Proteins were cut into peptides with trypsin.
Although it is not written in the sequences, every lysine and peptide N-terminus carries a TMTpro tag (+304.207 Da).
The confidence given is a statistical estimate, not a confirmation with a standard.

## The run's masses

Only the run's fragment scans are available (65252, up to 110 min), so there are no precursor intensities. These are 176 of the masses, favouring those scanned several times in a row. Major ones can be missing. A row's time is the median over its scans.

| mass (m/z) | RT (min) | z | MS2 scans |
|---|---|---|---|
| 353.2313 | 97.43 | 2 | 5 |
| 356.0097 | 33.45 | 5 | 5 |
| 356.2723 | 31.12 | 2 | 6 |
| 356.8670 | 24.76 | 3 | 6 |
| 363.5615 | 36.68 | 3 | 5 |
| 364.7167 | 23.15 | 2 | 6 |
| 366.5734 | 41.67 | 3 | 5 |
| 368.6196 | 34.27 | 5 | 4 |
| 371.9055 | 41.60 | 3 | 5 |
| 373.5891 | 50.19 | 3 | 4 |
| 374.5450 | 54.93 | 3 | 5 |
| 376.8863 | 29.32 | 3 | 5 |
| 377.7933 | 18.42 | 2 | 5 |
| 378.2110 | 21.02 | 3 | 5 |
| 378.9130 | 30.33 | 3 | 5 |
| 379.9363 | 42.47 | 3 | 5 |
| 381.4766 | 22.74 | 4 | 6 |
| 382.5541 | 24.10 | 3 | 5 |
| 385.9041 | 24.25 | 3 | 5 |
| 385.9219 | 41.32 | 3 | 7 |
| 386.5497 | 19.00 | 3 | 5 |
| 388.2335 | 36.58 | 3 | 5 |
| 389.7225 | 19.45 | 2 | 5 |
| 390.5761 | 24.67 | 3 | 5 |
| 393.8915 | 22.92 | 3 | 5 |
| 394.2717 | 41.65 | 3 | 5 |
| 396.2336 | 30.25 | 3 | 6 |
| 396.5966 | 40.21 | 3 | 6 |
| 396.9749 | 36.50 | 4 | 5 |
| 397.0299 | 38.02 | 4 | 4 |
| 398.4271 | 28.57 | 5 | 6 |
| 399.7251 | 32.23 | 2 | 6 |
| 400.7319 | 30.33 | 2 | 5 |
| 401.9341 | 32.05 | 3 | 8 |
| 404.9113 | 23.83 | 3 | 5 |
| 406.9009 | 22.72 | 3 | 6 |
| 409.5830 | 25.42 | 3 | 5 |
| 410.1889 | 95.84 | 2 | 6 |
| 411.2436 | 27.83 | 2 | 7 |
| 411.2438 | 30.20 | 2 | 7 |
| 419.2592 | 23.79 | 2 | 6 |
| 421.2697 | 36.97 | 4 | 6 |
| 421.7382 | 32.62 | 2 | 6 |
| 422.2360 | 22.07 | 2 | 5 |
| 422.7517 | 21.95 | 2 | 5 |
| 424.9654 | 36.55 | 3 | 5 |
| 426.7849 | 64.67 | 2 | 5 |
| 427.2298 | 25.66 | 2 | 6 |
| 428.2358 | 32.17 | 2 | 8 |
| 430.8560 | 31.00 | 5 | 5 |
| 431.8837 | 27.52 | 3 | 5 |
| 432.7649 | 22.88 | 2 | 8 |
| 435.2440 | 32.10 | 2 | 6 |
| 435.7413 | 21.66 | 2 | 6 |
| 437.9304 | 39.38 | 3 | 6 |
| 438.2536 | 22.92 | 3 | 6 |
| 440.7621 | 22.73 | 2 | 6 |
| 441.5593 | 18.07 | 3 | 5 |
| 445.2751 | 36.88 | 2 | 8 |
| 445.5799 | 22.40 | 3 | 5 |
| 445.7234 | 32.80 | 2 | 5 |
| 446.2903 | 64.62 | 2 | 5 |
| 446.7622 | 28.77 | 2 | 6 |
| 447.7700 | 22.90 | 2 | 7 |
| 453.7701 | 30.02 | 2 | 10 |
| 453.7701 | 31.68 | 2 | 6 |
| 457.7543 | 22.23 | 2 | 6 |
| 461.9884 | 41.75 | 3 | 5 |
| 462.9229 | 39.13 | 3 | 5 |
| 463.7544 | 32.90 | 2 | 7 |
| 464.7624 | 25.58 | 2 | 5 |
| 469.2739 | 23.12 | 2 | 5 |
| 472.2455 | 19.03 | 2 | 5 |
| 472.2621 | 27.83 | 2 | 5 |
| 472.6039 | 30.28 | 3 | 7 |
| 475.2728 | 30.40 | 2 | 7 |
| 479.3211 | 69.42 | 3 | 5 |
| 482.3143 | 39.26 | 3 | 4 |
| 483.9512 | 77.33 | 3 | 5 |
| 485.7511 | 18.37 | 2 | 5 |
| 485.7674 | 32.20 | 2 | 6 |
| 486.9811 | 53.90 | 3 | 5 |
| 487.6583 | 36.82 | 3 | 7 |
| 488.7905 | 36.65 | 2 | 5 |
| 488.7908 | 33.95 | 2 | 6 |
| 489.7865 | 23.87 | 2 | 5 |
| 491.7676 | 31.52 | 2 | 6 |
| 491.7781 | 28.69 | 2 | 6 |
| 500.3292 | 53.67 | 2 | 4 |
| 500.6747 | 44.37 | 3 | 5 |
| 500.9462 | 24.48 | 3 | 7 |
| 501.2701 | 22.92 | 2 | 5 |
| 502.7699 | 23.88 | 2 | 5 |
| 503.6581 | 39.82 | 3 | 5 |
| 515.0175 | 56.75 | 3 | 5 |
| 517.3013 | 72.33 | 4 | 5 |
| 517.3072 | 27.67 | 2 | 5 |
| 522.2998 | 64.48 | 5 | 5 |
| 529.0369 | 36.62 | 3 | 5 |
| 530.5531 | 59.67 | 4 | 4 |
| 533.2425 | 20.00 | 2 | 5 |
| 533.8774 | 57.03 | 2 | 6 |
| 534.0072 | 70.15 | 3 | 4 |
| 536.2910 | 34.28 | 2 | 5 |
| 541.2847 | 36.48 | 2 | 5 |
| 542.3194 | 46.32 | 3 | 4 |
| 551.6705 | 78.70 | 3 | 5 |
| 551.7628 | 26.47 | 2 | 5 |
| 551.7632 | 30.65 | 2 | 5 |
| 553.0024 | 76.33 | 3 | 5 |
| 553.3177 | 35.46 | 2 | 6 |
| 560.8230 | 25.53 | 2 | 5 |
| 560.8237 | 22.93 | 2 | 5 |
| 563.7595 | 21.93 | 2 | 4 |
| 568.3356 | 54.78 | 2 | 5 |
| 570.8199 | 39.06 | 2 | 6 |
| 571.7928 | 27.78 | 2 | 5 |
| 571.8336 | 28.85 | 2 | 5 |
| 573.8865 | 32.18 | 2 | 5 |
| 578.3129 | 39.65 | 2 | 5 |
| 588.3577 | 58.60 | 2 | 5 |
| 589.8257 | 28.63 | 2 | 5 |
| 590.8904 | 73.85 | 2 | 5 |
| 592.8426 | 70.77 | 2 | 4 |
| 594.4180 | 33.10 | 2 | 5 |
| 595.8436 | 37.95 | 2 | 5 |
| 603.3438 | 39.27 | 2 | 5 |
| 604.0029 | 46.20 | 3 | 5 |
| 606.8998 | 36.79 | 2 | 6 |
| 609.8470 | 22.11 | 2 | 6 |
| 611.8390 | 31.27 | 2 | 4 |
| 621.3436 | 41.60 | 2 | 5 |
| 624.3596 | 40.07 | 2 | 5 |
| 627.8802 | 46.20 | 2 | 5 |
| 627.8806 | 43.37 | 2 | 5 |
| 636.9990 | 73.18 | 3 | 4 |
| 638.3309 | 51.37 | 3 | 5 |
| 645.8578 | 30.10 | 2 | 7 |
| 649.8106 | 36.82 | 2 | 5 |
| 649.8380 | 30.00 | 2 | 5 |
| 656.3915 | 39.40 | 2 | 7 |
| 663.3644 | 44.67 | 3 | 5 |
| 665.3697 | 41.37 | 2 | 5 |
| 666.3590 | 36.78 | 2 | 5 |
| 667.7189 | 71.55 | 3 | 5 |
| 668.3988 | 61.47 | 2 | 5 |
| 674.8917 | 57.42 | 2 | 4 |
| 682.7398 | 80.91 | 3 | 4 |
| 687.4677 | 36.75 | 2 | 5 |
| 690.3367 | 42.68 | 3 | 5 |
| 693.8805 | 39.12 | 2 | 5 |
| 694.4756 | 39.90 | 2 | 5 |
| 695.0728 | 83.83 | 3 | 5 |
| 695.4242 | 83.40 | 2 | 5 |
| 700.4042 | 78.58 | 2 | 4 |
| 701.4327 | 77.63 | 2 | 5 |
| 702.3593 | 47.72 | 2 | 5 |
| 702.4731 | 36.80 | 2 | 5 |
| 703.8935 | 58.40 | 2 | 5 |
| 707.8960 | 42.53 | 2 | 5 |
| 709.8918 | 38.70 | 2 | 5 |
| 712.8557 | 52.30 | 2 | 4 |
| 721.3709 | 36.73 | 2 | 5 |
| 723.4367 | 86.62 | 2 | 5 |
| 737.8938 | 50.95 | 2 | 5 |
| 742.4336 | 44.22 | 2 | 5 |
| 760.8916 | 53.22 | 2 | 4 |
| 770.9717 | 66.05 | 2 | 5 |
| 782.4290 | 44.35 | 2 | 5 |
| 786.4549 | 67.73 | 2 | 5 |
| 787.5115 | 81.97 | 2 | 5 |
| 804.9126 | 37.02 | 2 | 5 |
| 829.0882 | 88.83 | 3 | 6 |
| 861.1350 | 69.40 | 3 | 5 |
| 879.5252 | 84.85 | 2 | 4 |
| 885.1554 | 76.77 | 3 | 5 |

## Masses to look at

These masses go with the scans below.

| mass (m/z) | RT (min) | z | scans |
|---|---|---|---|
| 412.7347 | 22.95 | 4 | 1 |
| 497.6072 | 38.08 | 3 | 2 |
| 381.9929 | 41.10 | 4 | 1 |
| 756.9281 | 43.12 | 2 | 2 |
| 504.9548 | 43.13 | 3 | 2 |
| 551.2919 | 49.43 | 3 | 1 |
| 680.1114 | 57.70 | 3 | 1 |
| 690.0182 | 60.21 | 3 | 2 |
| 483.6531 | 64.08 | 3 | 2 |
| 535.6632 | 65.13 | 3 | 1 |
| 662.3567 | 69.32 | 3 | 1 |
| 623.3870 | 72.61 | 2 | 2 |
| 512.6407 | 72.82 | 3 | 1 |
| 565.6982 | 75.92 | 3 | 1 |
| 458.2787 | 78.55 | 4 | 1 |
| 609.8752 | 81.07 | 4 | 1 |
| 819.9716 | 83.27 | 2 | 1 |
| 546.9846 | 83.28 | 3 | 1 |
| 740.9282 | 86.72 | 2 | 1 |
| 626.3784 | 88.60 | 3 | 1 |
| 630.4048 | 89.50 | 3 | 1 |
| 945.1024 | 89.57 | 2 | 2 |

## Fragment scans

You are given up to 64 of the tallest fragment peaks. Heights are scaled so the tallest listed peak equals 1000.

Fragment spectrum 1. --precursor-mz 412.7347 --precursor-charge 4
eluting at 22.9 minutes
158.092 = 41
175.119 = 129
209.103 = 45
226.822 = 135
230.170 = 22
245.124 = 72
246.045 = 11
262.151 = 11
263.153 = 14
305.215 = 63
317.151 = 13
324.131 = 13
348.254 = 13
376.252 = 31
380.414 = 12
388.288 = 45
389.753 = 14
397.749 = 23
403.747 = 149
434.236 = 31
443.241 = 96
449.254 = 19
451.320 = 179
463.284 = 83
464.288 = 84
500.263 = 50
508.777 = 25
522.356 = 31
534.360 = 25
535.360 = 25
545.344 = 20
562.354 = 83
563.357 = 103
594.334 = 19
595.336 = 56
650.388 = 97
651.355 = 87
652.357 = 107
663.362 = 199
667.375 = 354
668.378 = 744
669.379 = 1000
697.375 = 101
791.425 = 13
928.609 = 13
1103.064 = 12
Suggested sequence: unknown

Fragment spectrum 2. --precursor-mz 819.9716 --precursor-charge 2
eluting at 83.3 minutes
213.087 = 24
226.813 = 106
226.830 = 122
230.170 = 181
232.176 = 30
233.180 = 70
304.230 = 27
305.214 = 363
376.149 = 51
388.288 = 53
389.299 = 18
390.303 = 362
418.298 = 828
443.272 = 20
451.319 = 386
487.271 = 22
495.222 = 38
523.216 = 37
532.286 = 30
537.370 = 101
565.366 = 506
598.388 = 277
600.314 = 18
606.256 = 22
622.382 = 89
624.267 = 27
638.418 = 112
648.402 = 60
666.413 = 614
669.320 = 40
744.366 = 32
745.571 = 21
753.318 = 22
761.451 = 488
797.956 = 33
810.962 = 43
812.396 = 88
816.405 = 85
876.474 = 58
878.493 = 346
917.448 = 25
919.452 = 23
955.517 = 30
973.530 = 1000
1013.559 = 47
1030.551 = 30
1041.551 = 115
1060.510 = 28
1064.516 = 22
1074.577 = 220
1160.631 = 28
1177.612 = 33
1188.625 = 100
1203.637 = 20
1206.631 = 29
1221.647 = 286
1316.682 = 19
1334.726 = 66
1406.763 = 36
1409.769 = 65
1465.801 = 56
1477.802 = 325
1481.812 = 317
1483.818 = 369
Suggested sequence: IFTPDYFK [0.99]
Annotated peaks:
- 451.319: y1 +K
- 598.388: y2 +F
- 761.451: y3 +Y
- 876.474: y4 +D
- 973.530: y5 +P
- 487.271: y5^2
- 1074.577: y6 +T
- 1221.647: y7 +F
- 418.298: b1 +I
- 565.366: b2 +F
- 666.413: b3 +T
- 878.493: b5 +PD
- 1041.551: b6 +Y
- 1188.625: b7 +F
- 955.517: y5-H2O
- 1203.637: y7-H2O
- 648.402: b3-H2O
- 390.303: a1
- 537.370: a2
- 638.418: a3
- 1013.559: a6
- 1160.631: a7
- 810.962: p-H2O^2
- 213.087: PD internal
- 376.149: PDY internal
- 523.216: PDYF internal
- 305.214: tag ion

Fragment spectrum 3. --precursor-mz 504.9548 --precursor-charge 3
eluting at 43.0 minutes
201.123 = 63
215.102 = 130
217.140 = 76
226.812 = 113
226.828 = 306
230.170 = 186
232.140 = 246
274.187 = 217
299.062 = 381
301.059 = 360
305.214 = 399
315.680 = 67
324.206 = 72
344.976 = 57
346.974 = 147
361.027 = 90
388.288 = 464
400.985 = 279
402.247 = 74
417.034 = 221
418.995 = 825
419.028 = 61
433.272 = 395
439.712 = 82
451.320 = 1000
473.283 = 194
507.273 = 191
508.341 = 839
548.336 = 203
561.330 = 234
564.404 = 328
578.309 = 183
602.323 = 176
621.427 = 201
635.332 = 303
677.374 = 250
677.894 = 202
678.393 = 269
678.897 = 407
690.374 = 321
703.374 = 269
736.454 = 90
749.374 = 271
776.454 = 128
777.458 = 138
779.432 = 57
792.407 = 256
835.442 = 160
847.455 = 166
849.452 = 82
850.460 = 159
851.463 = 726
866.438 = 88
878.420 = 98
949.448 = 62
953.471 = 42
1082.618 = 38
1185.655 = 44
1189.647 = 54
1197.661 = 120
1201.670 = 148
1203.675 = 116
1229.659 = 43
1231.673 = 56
Suggested sequence: SDAGNEALK [0.99]
Annotated peaks:
- 451.320: y1 +K
- 564.404: y2 +L
- 507.273: b2 +SD
- 578.309: b3 +A
- 635.332: b4 +G
- 749.374: b5 +N
- 878.420: b6 +E
- 949.448: b7 +A
- 305.214: tag ion
Apparently also in the isolation window: QQSYTEALNR/3 at m/z 505.27, with y3 402.247, y4 473.283, b2 561.330, y5 602.323, y6 703.374, y7 866.438, y8 953.471

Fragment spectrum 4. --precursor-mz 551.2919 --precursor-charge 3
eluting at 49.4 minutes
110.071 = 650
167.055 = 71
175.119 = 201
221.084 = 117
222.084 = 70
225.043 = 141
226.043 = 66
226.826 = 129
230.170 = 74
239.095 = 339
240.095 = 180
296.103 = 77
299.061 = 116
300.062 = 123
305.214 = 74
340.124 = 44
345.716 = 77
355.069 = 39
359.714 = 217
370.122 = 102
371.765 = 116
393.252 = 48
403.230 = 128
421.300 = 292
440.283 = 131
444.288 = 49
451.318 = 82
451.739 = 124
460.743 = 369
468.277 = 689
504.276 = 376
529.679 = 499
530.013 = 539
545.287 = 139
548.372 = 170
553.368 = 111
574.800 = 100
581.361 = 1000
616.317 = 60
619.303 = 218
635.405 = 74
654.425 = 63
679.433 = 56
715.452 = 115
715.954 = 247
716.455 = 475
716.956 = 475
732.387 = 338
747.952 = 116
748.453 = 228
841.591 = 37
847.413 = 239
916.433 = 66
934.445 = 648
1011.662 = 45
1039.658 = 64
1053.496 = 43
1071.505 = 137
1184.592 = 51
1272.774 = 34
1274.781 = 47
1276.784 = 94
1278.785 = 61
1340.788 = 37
Suggested sequence: YLHSDIDTVER [0.99]
Annotated peaks:
- 175.119: y1 +R
- 403.230: y3 +VE
- 504.276: y4 +T
- 619.303: y5 +D
- 732.387: y6 +I
- 847.413: y7 +D
- 934.445: y8 +S
- 1071.505: y9 +H
- 1184.592: y10 +L
- 468.277: b1 +Y
- 581.361: b2 +L
- 359.714: b3^2 +H
- 460.743: b5^2 +SD
- 574.800: b7^2 +ID
- 916.433: y8-H2O
- 1053.496: y9-H2O
- 451.739: b5-H2O^2
- 616.317: b8-H2O^2
- 440.283: a1
- 553.368: a2
- 545.287: p-H2O^3
- 340.124: HSD internal
- 110.071: imm H
- 305.214: tag ion

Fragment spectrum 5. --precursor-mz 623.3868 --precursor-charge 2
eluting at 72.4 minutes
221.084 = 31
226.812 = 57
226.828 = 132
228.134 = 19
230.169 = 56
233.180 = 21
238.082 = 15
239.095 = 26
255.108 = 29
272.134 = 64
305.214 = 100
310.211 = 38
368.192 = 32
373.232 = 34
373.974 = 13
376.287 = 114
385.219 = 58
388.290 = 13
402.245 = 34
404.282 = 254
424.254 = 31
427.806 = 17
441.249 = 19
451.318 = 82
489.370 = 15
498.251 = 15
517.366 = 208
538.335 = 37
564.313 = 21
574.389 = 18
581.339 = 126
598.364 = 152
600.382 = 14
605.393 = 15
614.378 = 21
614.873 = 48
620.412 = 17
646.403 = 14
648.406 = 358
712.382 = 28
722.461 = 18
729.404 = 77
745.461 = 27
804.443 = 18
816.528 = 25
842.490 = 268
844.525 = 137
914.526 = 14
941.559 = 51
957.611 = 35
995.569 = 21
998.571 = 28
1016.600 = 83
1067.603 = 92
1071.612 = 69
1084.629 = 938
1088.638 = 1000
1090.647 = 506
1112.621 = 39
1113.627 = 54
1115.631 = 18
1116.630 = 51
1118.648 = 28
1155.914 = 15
Suggested sequence: VIMPVLNR [0.99]
Annotated peaks:
- 402.245: y3 +LNR
- 598.364: y5 +PV
- 729.404: y6 +M
- 842.490: y7 +I
- 404.282: b1 +V
- 517.366: b2 +I
- 648.406: b3 +M
- 745.461: b4 +P
- 844.525: b5 +V
- 957.611: b6 +L
- 272.134: y2-NH3
- 385.219: y3-NH3
- 581.339: y5-NH3
- 712.382: y6-NH3
- 376.287: a1
- 489.370: a2
- 620.412: a3
- 816.528: a5
- 614.378: p-H2O^2
- 614.873: p-NH3^2
- 310.211: PVL internal
- 424.254: PVLN internal
- 441.249: IMPV internal
- 305.214: tag ion

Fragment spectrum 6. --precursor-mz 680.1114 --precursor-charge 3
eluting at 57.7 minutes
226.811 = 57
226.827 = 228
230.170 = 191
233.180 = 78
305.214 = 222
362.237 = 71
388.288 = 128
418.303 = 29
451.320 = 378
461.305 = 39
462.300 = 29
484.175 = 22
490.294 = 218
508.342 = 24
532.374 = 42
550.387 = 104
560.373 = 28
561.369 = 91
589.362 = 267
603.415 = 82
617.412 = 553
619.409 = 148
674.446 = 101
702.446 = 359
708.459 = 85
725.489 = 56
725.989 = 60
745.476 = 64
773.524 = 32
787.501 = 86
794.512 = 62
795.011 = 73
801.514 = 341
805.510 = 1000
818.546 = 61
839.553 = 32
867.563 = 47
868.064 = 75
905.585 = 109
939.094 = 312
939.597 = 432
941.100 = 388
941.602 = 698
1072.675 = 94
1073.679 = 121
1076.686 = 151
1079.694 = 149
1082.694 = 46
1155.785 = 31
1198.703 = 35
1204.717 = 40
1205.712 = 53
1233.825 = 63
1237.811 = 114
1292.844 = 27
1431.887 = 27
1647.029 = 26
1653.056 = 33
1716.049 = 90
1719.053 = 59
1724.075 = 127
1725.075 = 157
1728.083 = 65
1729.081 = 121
Suggested sequence: GQVLVKPGTVK [0.99]
Annotated peaks:
- 451.320: y1 +K
- 550.387: y2 +V
- 708.459: y4 +GT
- 805.510: y5 +P
- 1237.811: y6 +K
- 619.409: y6^2
- 725.489: y8^2 +LV
- 362.237: b1 +G
- 490.294: b2 +Q
- 589.362: b3 +V
- 702.446: b4 +L
- 801.514: b5 +V
- 1233.825: b6 +K
- 617.412: b6^2
- 794.512: b10^2
- 532.374: y2-H2O
- 787.501: y5-H2O
- 462.300: a2
- 561.369: a3
- 773.524: a5
- 305.214: tag ion
- 725.989: y8^2 M+1
- 795.011: b10^2 M+1

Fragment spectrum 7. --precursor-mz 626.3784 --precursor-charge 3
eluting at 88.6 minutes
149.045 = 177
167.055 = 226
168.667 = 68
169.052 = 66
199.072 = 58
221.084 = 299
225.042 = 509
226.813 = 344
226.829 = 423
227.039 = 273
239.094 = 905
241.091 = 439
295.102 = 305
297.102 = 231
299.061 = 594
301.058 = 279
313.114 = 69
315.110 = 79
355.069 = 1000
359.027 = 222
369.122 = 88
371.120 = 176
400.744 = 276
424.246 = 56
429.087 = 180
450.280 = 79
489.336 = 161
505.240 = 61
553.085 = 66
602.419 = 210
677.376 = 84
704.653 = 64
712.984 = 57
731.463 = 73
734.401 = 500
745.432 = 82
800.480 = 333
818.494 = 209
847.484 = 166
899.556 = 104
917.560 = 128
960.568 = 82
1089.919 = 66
Suggested sequence: IALESVLLGD(-h2o)KE [0.65] / IALESVLLGDKE(-h2o) [0.25]
The site of the modification is ambiguous.
Annotated peaks (first sequence):
- 677.376: y3 +D(-h2o)KE
- 734.401: y4 +G
- 847.484: y5 +L
- 424.246: y5^2
- 960.568: y6 +L
- 489.336: b2 +IA
- 602.419: b3 +L
- 731.463: b4 +E
- 818.494: b5 +S
- 917.560: b6 +V
- 800.480: b5-H2O
- 899.556: b6-H2O

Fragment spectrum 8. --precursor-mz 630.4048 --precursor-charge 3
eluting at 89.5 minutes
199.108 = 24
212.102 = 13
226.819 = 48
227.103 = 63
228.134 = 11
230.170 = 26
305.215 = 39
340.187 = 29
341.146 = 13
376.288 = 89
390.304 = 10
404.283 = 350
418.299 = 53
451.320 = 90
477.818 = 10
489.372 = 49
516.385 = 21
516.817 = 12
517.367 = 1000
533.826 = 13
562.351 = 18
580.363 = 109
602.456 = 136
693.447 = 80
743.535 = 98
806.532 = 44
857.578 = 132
Suggested sequence: LVLINPELLEK [0.99]
Annotated peaks:
- 451.320: y1 +K
- 580.363: y2 +E
- 693.447: y3 +L
- 806.532: y4 +L
- 516.817: y6^2 +PE
- 418.299: b1 +L
- 517.367: b2 +V
- 743.535: b4 +LI
- 857.578: b5 +N
- 562.351: y2-H2O
- 390.304: a1
- 489.372: a2
- 602.456: a3
- 199.108: PE-CO internal
- 212.102: NP internal
- 227.103: PE internal
- 228.134: IN internal
- 340.187: PEL internal
- 341.146: NPE internal
- 305.215: tag ion

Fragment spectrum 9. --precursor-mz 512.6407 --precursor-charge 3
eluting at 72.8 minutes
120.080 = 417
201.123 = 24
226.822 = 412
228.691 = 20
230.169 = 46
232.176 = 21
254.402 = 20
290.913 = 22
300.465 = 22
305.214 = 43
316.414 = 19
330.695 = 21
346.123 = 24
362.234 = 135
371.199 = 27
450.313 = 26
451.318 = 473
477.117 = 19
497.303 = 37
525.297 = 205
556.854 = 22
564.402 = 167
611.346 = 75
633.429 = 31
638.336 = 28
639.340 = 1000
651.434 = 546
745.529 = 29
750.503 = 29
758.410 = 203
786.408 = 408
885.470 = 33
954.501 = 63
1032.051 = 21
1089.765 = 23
Suggested sequence: GYNFVSLK [0.99]
Annotated peaks:
- 451.318: y1 +K
- 564.402: y2 +L
- 651.434: y3 +S
- 750.503: y4 +V
- 362.234: b1 +G
- 525.297: b2 +Y
- 639.340: b3 +N
- 786.408: b4 +F
- 885.470: b5 +V
- 633.429: y3-H2O
- 954.501: b6-H2O
- 497.303: a2
- 611.346: a3
- 758.410: a4
- 201.123: SL internal
- 120.080: imm F
- 305.214: tag ion

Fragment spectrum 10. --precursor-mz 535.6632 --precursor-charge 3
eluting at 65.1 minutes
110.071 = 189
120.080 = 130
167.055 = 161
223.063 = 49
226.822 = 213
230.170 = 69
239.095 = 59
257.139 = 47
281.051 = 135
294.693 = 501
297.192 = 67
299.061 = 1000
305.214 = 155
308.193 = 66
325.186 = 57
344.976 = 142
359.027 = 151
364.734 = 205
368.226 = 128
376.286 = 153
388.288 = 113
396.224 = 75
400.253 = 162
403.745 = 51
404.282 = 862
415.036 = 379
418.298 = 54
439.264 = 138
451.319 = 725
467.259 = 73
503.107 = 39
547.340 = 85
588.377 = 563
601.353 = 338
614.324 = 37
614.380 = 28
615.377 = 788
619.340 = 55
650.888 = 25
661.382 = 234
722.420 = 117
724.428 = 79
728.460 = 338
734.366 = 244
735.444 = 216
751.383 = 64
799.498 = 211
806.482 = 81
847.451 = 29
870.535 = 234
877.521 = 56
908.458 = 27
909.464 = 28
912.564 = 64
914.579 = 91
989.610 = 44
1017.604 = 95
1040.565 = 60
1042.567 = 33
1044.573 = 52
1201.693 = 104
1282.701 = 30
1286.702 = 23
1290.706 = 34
Suggested sequence: VPGGLAAFHK [0.99]
Annotated peaks:
- 451.319: y1 +K
- 588.377: y2 +H
- 294.693: y2^2
- 735.444: y3 +F
- 368.226: y3^2
- 806.482: y4 +A
- 403.745: y4^2
- 877.521: y5 +A
- 439.264: y5^2
- 1201.693: y9
- 601.353: y9^2
- 404.282: b1 +V
- 615.377: b4 +PGG
- 728.460: b5 +L
- 799.498: b6 +A
- 870.535: b7 +A
- 1017.604: b8 +F
- 376.286: a1
- 989.610: a8
- 325.186: PGGL internal
- 396.224: PGGLA internal
- 467.259: PGGLAA internal
- 110.071: imm H
- 120.080: imm F
- 305.214: tag ion

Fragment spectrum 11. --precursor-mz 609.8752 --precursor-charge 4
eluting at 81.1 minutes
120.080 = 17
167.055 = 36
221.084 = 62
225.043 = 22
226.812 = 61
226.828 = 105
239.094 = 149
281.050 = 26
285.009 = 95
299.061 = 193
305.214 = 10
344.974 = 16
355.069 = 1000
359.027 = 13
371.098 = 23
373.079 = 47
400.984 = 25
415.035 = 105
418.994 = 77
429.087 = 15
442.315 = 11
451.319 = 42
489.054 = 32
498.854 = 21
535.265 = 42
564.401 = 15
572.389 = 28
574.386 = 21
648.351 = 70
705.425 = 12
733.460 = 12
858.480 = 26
Suggested sequence: DDIPLLANHFLKK [0.85]
Annotated peaks:
- 451.319: y1 +K
- 442.315: y2^2 +K
- 498.854: y3^2 +L
- 572.389: y4^2 +F
- 733.460: y7^2 +ANH
- 535.265: b2 +DD
- 648.351: b3 +I
- 858.480: b5 +PL
- 120.080: imm F
- 305.214: tag ion

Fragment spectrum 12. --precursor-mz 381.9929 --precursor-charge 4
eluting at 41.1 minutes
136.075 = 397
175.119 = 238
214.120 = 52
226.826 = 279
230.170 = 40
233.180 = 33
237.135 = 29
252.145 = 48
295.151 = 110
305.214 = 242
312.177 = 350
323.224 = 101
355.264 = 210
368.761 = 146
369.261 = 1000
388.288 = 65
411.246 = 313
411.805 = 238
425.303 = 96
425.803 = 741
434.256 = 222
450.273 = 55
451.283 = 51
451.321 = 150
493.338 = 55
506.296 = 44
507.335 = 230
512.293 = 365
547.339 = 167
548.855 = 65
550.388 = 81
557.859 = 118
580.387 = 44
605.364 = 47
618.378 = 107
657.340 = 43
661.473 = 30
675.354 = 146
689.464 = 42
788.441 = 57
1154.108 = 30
Suggested sequence: KLYTVHR [0.99]
Annotated peaks:
- 175.119: y1 +R
- 312.177: y2 +H
- 411.246: y3 +V
- 512.293: y4 +T
- 675.354: y5 +Y
- 788.441: y6 +L
- 369.261: b1^2 +K
- 425.803: b2^2 +L
- 507.335: b3^2 +Y
- 557.859: b4^2 +T
- 295.151: y2-NH3
- 657.340: y5-H2O
- 548.855: b4-H2O^2
- 237.135: VH internal
- 136.075: imm Y
- 305.214: tag ion

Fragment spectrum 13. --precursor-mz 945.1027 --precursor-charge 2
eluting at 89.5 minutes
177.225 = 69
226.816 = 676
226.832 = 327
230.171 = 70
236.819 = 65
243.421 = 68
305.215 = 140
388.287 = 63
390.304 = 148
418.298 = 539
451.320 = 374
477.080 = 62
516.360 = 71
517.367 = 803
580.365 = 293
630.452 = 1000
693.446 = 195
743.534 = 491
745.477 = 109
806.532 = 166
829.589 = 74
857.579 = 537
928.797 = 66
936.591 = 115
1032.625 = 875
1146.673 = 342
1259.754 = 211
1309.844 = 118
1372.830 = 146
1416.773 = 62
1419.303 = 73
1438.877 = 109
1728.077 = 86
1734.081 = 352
Same neutral mass as scan 8, in a different charge state and at about the same time. Recurring here: scan 8's b1, b2, b4, b5, y1, y2, y3 and y4.
Suggested sequence: LVLINPELLEK [0.99]
Annotated peaks:
- 451.320: y1 +K
- 580.365: y2 +E
- 693.446: y3 +L
- 806.532: y4 +L
- 1032.625: y6 +PE
- 1146.673: y7 +N
- 1259.754: y8 +I
- 1372.830: y9 +L
- 418.298: b1 +L
- 517.367: b2 +V
- 630.452: b3 +L
- 743.534: b4 +I
- 857.579: b5 +N
- 1309.844: b9
- 1438.877: b10 +E
- 390.304: a1
- 829.589: a5
- 936.591: p-NH3^2
- 305.215: tag ion

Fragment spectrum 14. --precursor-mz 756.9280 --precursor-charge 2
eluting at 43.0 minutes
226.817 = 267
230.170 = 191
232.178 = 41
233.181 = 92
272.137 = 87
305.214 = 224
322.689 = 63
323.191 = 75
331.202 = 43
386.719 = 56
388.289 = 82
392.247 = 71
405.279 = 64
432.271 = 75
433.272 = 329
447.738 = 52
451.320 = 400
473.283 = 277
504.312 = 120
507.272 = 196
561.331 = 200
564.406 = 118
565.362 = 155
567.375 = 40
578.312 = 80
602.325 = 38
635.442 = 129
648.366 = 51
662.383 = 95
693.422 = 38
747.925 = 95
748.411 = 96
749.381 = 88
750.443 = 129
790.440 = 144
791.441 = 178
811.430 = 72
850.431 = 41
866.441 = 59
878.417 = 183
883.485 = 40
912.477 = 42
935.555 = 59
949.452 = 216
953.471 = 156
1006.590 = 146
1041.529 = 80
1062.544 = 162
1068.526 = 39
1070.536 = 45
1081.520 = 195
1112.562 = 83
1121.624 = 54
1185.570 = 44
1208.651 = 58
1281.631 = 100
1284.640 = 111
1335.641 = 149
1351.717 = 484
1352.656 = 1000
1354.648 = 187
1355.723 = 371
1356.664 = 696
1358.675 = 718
The same neutral mass as scan 3, at another charge and at about the same time. Shared peaks include that scan's b2, b3, b5, b6, b7, y1 and y2.
Suggested sequence: SDAGNEALK [0.99]
Annotated peaks:
- 451.320: y1 +K
- 564.406: y2 +L
- 635.442: y3 +A
- 935.555: y6 +GNE
- 1006.590: y7 +A
- 1121.624: y8 +D
- 392.247: b1 +S
- 507.272: b2 +D
- 578.312: b3 +A
- 749.381: b5 +GN
- 878.417: b6 +E
- 949.452: b7 +A
- 1062.544: b8 +L
- 850.431: a6
- 747.925: p-H2O^2
- 748.411: p-NH3^2
- 305.214: tag ion
Apparently also in the isolation window: GAAGTQYDDSNMGQNK/3 at m/z 755.71, with b2 433.272, b3 504.312, b4 561.331, y2 565.362, b5 662.383, y3 693.422, y4 750.443, b6 790.440, b8 1068.526

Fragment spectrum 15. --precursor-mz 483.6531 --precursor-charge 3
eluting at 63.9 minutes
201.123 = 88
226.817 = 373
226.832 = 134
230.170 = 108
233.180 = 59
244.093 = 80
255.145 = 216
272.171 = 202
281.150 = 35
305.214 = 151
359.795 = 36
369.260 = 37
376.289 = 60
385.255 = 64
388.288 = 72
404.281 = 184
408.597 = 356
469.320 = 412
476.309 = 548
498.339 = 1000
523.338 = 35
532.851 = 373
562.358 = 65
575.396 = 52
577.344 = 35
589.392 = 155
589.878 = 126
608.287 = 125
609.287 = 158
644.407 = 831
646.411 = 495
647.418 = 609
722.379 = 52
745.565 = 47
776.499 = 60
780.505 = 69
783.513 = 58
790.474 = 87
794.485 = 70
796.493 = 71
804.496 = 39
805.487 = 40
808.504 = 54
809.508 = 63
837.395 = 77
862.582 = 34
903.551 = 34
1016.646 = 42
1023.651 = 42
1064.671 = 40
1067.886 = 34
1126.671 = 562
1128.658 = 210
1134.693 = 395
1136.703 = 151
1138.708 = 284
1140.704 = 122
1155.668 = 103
Suggested sequence: VKDLLPR [0.90]
Annotated peaks:
- 272.171: y2 +PR
- 385.255: y3 +L
- 498.339: y4 +L
- 523.338: y6^2 +KD
- 404.281: b1 +V
- 476.309: b3^2 +KD
- 532.851: b4^2 +L
- 589.392: b5^2 +L
- 255.145: y2-NH3
- 376.289: a1
- 305.214: tag ion

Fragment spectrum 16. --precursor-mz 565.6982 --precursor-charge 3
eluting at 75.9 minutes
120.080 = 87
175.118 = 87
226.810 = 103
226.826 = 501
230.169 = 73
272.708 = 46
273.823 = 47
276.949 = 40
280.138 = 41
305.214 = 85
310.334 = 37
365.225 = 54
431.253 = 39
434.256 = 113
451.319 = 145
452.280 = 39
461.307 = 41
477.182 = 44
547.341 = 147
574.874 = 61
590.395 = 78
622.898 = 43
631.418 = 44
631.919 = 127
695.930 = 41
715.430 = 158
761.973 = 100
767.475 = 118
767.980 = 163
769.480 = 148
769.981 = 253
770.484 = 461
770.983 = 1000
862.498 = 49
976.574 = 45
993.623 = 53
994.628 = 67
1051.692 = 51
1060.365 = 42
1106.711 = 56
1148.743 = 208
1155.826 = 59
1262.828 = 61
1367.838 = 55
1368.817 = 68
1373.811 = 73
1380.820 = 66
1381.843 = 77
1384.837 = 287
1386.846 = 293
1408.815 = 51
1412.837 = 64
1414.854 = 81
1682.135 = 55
Suggested sequence: ELPAFIIKR [0.99]
Annotated peaks:
- 175.118: y1 +R
- 1051.692: y6
- 1148.743: y7 +P
- 574.874: y7^2
- 631.418: y8^2 +L
- 434.256: b1 +E
- 547.341: b2 +L
- 715.430: b4 +PA
- 862.498: b5 +F
- 590.395: y2-NH3
- 120.080: imm F
- 305.214: tag ion

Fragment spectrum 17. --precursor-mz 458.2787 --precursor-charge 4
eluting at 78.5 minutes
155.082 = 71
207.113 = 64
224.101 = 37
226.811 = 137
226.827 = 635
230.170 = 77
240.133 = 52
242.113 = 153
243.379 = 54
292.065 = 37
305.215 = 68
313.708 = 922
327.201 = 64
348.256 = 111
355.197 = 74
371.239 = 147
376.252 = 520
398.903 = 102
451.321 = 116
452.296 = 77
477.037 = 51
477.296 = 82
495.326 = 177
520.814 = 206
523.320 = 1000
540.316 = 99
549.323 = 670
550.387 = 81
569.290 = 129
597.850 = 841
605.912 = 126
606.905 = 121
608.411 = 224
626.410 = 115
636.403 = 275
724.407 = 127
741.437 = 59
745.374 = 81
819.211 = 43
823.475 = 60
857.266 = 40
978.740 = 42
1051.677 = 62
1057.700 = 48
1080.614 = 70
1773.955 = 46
Suggested sequence: AFLPGSLVDVRPVR [0.99]
Annotated peaks:
- 371.239: y3 +PVR
- 626.410: y5 +VR
- 313.708: y5^2
- 741.437: y6 +D
- 477.296: y8^2 +LV
- 520.814: y9^2 +S
- 549.323: y10^2 +G
- 597.850: y11^2 +P
- 398.903: y11^3
- 376.252: b1 +A
- 523.320: b2 +F
- 636.403: b3 +L
- 724.407: y6-NH3
- 823.475: y7-NH3
- 1080.614: y10-NH3
- 540.316: y10-H2O^2
- 348.256: a1
- 495.326: a2
- 608.411: a3
- 155.082: PG internal
- 224.101: PGS-H2O internal
- 242.113: PGS internal
- 355.197: LPGS internal
- 452.296: VRPV internal
- 569.290: PGSLVD internal
- 305.215: tag ion

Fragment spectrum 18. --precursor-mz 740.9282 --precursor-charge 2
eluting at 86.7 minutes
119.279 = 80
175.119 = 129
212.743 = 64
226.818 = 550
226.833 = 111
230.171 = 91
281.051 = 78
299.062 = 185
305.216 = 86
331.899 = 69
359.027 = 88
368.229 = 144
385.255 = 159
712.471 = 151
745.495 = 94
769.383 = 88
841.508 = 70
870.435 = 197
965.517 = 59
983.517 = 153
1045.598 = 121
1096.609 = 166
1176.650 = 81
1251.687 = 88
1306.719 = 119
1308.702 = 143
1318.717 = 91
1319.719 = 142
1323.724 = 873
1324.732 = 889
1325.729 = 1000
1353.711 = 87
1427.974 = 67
Suggested sequence: MGFETILPLR [0.99]
Annotated peaks:
- 175.119: y1 +R
- 385.255: y3 +PL
- 712.471: y6 +TIL
- 841.508: y7 +E
- 1045.598: y9 +GF
- 769.383: b4
- 870.435: b5 +T
- 983.517: b6 +I
- 1096.609: b7 +L
- 1306.719: b9 +PL
- 368.229: y3-NH3
- 965.517: b6-H2O
- 305.216: tag ion

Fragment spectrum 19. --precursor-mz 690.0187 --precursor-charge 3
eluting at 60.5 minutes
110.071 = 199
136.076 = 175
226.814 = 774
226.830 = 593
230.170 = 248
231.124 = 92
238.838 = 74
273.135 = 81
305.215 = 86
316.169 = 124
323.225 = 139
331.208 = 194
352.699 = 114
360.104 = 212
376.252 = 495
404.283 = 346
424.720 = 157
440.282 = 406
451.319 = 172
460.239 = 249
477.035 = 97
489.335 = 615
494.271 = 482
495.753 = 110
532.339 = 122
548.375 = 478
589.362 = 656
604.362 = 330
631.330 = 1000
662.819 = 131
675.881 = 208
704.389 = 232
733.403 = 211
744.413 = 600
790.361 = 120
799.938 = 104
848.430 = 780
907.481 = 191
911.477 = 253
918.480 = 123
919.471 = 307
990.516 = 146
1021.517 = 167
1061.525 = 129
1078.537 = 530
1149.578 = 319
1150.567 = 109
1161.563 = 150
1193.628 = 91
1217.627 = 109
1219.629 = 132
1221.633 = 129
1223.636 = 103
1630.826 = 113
Suggested sequence: AIN(deam)EDAAGNYIHYGVR [0.99]
Annotated peaks:
- 331.208: y3 +GVR
- 494.271: y4 +Y
- 631.330: y5 +H
- 316.169: y5^2
- 744.413: y6 +I
- 907.481: y7 +Y
- 1021.517: y8 +N
- 1078.537: y9 +G
- 1149.578: y10 +A
- 790.361: y14^2
- 376.252: b1 +A
- 489.335: b2 +I
- 604.362: b3 +N(deam)
- 733.403: b4 +E
- 848.430: b5 +D
- 919.471: b6 +A
- 990.516: b7 +A
- 1161.563: b9 +GN
- 1061.525: y9-NH3
- 360.104: N(deam)ED internal
- 110.071: imm H
- 136.076: imm Y
- 305.215: tag ion

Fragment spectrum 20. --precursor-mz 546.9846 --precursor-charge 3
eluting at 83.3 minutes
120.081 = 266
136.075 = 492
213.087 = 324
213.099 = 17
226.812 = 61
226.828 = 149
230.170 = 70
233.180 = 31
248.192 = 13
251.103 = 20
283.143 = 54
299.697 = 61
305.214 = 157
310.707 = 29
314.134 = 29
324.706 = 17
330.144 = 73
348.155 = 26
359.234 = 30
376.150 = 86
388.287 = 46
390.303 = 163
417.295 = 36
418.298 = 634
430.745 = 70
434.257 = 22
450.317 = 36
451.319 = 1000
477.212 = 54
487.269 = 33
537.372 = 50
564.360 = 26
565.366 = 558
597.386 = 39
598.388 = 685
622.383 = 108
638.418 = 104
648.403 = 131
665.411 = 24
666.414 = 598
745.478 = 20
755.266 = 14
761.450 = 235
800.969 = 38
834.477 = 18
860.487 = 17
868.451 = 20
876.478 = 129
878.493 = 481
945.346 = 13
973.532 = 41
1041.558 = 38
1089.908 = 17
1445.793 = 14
The same neutral mass as scan 2, at another charge and at about the same time. Recurring here: scan 2's b5, b6, y1, y2, y3, y4, y5 and y5^2.
Suggested sequence: IFTPDYFK [0.99]
Annotated peaks:
- 451.319: y1 +K
- 598.388: y2 +F
- 299.697: y2^2
- 761.450: y3 +Y
- 876.478: y4 +D
- 973.532: y5 +P
- 487.269: y5^2
- 418.298: b1 +I
- 565.366: b2 +F
- 666.414: b3 +T
- 878.493: b5 +PD
- 1041.558: b6 +Y
- 648.403: b3-H2O
- 860.487: b5-H2O
- 390.303: a1
- 537.372: a2
- 638.418: a3
- 213.087: PD internal
- 314.134: TPD internal
- 376.150: PDY internal
- 120.081: imm F
- 136.075: imm Y
- 305.214: tag ion

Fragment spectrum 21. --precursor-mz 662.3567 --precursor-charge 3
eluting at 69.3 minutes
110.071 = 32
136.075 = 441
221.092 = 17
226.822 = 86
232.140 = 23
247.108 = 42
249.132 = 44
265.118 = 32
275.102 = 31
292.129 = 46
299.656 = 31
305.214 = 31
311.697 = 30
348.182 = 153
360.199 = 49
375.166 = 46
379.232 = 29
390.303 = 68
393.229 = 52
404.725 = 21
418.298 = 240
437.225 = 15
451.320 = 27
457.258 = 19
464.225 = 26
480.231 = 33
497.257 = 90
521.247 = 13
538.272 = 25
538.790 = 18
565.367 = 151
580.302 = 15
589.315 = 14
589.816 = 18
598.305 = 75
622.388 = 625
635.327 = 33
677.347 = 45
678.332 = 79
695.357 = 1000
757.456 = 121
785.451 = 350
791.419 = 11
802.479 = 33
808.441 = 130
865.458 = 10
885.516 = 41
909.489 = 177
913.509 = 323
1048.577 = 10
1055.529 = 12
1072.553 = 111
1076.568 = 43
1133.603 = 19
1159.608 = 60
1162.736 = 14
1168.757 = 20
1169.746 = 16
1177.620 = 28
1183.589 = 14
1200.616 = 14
Suggested sequence: IFGYQYTIPTHQGR [0.99]
Annotated peaks:
- 232.140: y2 +GR
- 360.199: y3 +Q
- 497.257: y4 +H
- 249.132: y4^2
- 598.305: y5 +T
- 299.656: y5^2
- 695.357: y6 +P
- 348.182: y6^2
- 808.441: y7 +I
- 404.725: y7^2
- 909.489: y8 +T
- 1072.553: y9 +Y
- 1200.616: y10 +Q
- 418.298: b1 +I
- 565.367: b2 +F
- 622.388: b3 +G
- 785.451: b4 +Y
- 913.509: b5 +Q
- 1076.568: b6 +Y
- 1177.620: b7 +T
- 480.231: y4-NH3
- 677.347: y6-H2O
- 678.332: y6-NH3
- 791.419: y7-NH3
- 1055.529: y9-NH3
- 1183.589: y10-NH3
- 1159.608: b7-H2O
- 390.303: a1
- 757.456: a4
- 885.516: a5
- 1048.577: a6
- 221.092: GY internal
- 247.108: YT-H2O internal
- 265.118: YT internal
- 292.129: YQ internal
- 464.225: PTHQ internal
- 521.247: PTHQG internal
- 110.071: imm H
- 136.075: imm Y
- 305.214: tag ion

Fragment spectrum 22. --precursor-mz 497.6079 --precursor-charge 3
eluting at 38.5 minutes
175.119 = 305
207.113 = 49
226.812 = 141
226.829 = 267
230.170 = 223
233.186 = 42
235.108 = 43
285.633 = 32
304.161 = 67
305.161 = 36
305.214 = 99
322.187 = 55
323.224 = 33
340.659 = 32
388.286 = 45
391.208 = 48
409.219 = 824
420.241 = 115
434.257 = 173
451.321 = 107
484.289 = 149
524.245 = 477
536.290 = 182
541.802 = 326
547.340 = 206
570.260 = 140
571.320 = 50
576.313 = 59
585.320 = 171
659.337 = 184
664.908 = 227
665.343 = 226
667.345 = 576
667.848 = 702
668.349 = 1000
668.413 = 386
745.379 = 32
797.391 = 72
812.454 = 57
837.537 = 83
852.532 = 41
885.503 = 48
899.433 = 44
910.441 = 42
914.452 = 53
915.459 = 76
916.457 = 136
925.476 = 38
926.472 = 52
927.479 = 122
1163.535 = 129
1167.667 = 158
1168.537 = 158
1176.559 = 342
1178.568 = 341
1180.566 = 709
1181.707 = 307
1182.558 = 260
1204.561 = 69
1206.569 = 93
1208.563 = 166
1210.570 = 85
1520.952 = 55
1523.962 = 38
Suggested sequence: DKN(deam)DSFR [0.99]
Annotated peaks:
- 175.119: y1 +R
- 322.187: y2 +F
- 409.219: y3 +S
- 524.245: y4 +D
- 536.290: y6^2 +KN(deam)
- 420.241: b1 +D
- 484.289: b3^2 +KN(deam)
- 541.802: b4^2 +D
- 585.320: b5^2 +S
- 305.161: y2-NH3
- 391.208: y3-H2O
- 576.313: b5-H2O^2
- 305.214: tag ion

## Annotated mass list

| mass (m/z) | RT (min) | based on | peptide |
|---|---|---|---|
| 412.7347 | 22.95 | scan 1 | unknown |
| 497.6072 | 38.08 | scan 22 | DKN(deam)DSFR |
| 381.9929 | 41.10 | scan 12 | KLYTVHR |
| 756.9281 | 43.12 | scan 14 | SDAGNEALK |
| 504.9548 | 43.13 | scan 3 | SDAGNEALK |
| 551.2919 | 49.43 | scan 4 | YLHSDIDTVER |
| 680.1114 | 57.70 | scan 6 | GQVLVKPGTVK |
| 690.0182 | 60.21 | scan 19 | AIN(deam)EDAAGNYIHYGVR |
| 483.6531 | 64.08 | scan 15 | VKDLLPR |
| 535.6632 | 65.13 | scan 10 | VPGGLAAFHK |
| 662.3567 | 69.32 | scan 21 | IFGYQYTIPTHQGR |
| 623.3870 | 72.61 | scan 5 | VIMPVLNR |
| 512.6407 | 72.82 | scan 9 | GYNFVSLK |
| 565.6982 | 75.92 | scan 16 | ELPAFIIKR |
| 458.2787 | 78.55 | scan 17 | AFLPGSLVDVRPVR |
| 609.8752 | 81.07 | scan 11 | DDIPLLANHFLKK |
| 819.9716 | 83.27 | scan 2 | IFTPDYFK |
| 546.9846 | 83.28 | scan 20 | IFTPDYFK |
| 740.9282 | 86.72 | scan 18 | MGFETILPLR |
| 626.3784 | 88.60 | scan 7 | IALESVLLGD(-h2o)KE (site uncertain) |
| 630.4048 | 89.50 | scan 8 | LVLINPELLEK |
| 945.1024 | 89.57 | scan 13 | LVLINPELLEK |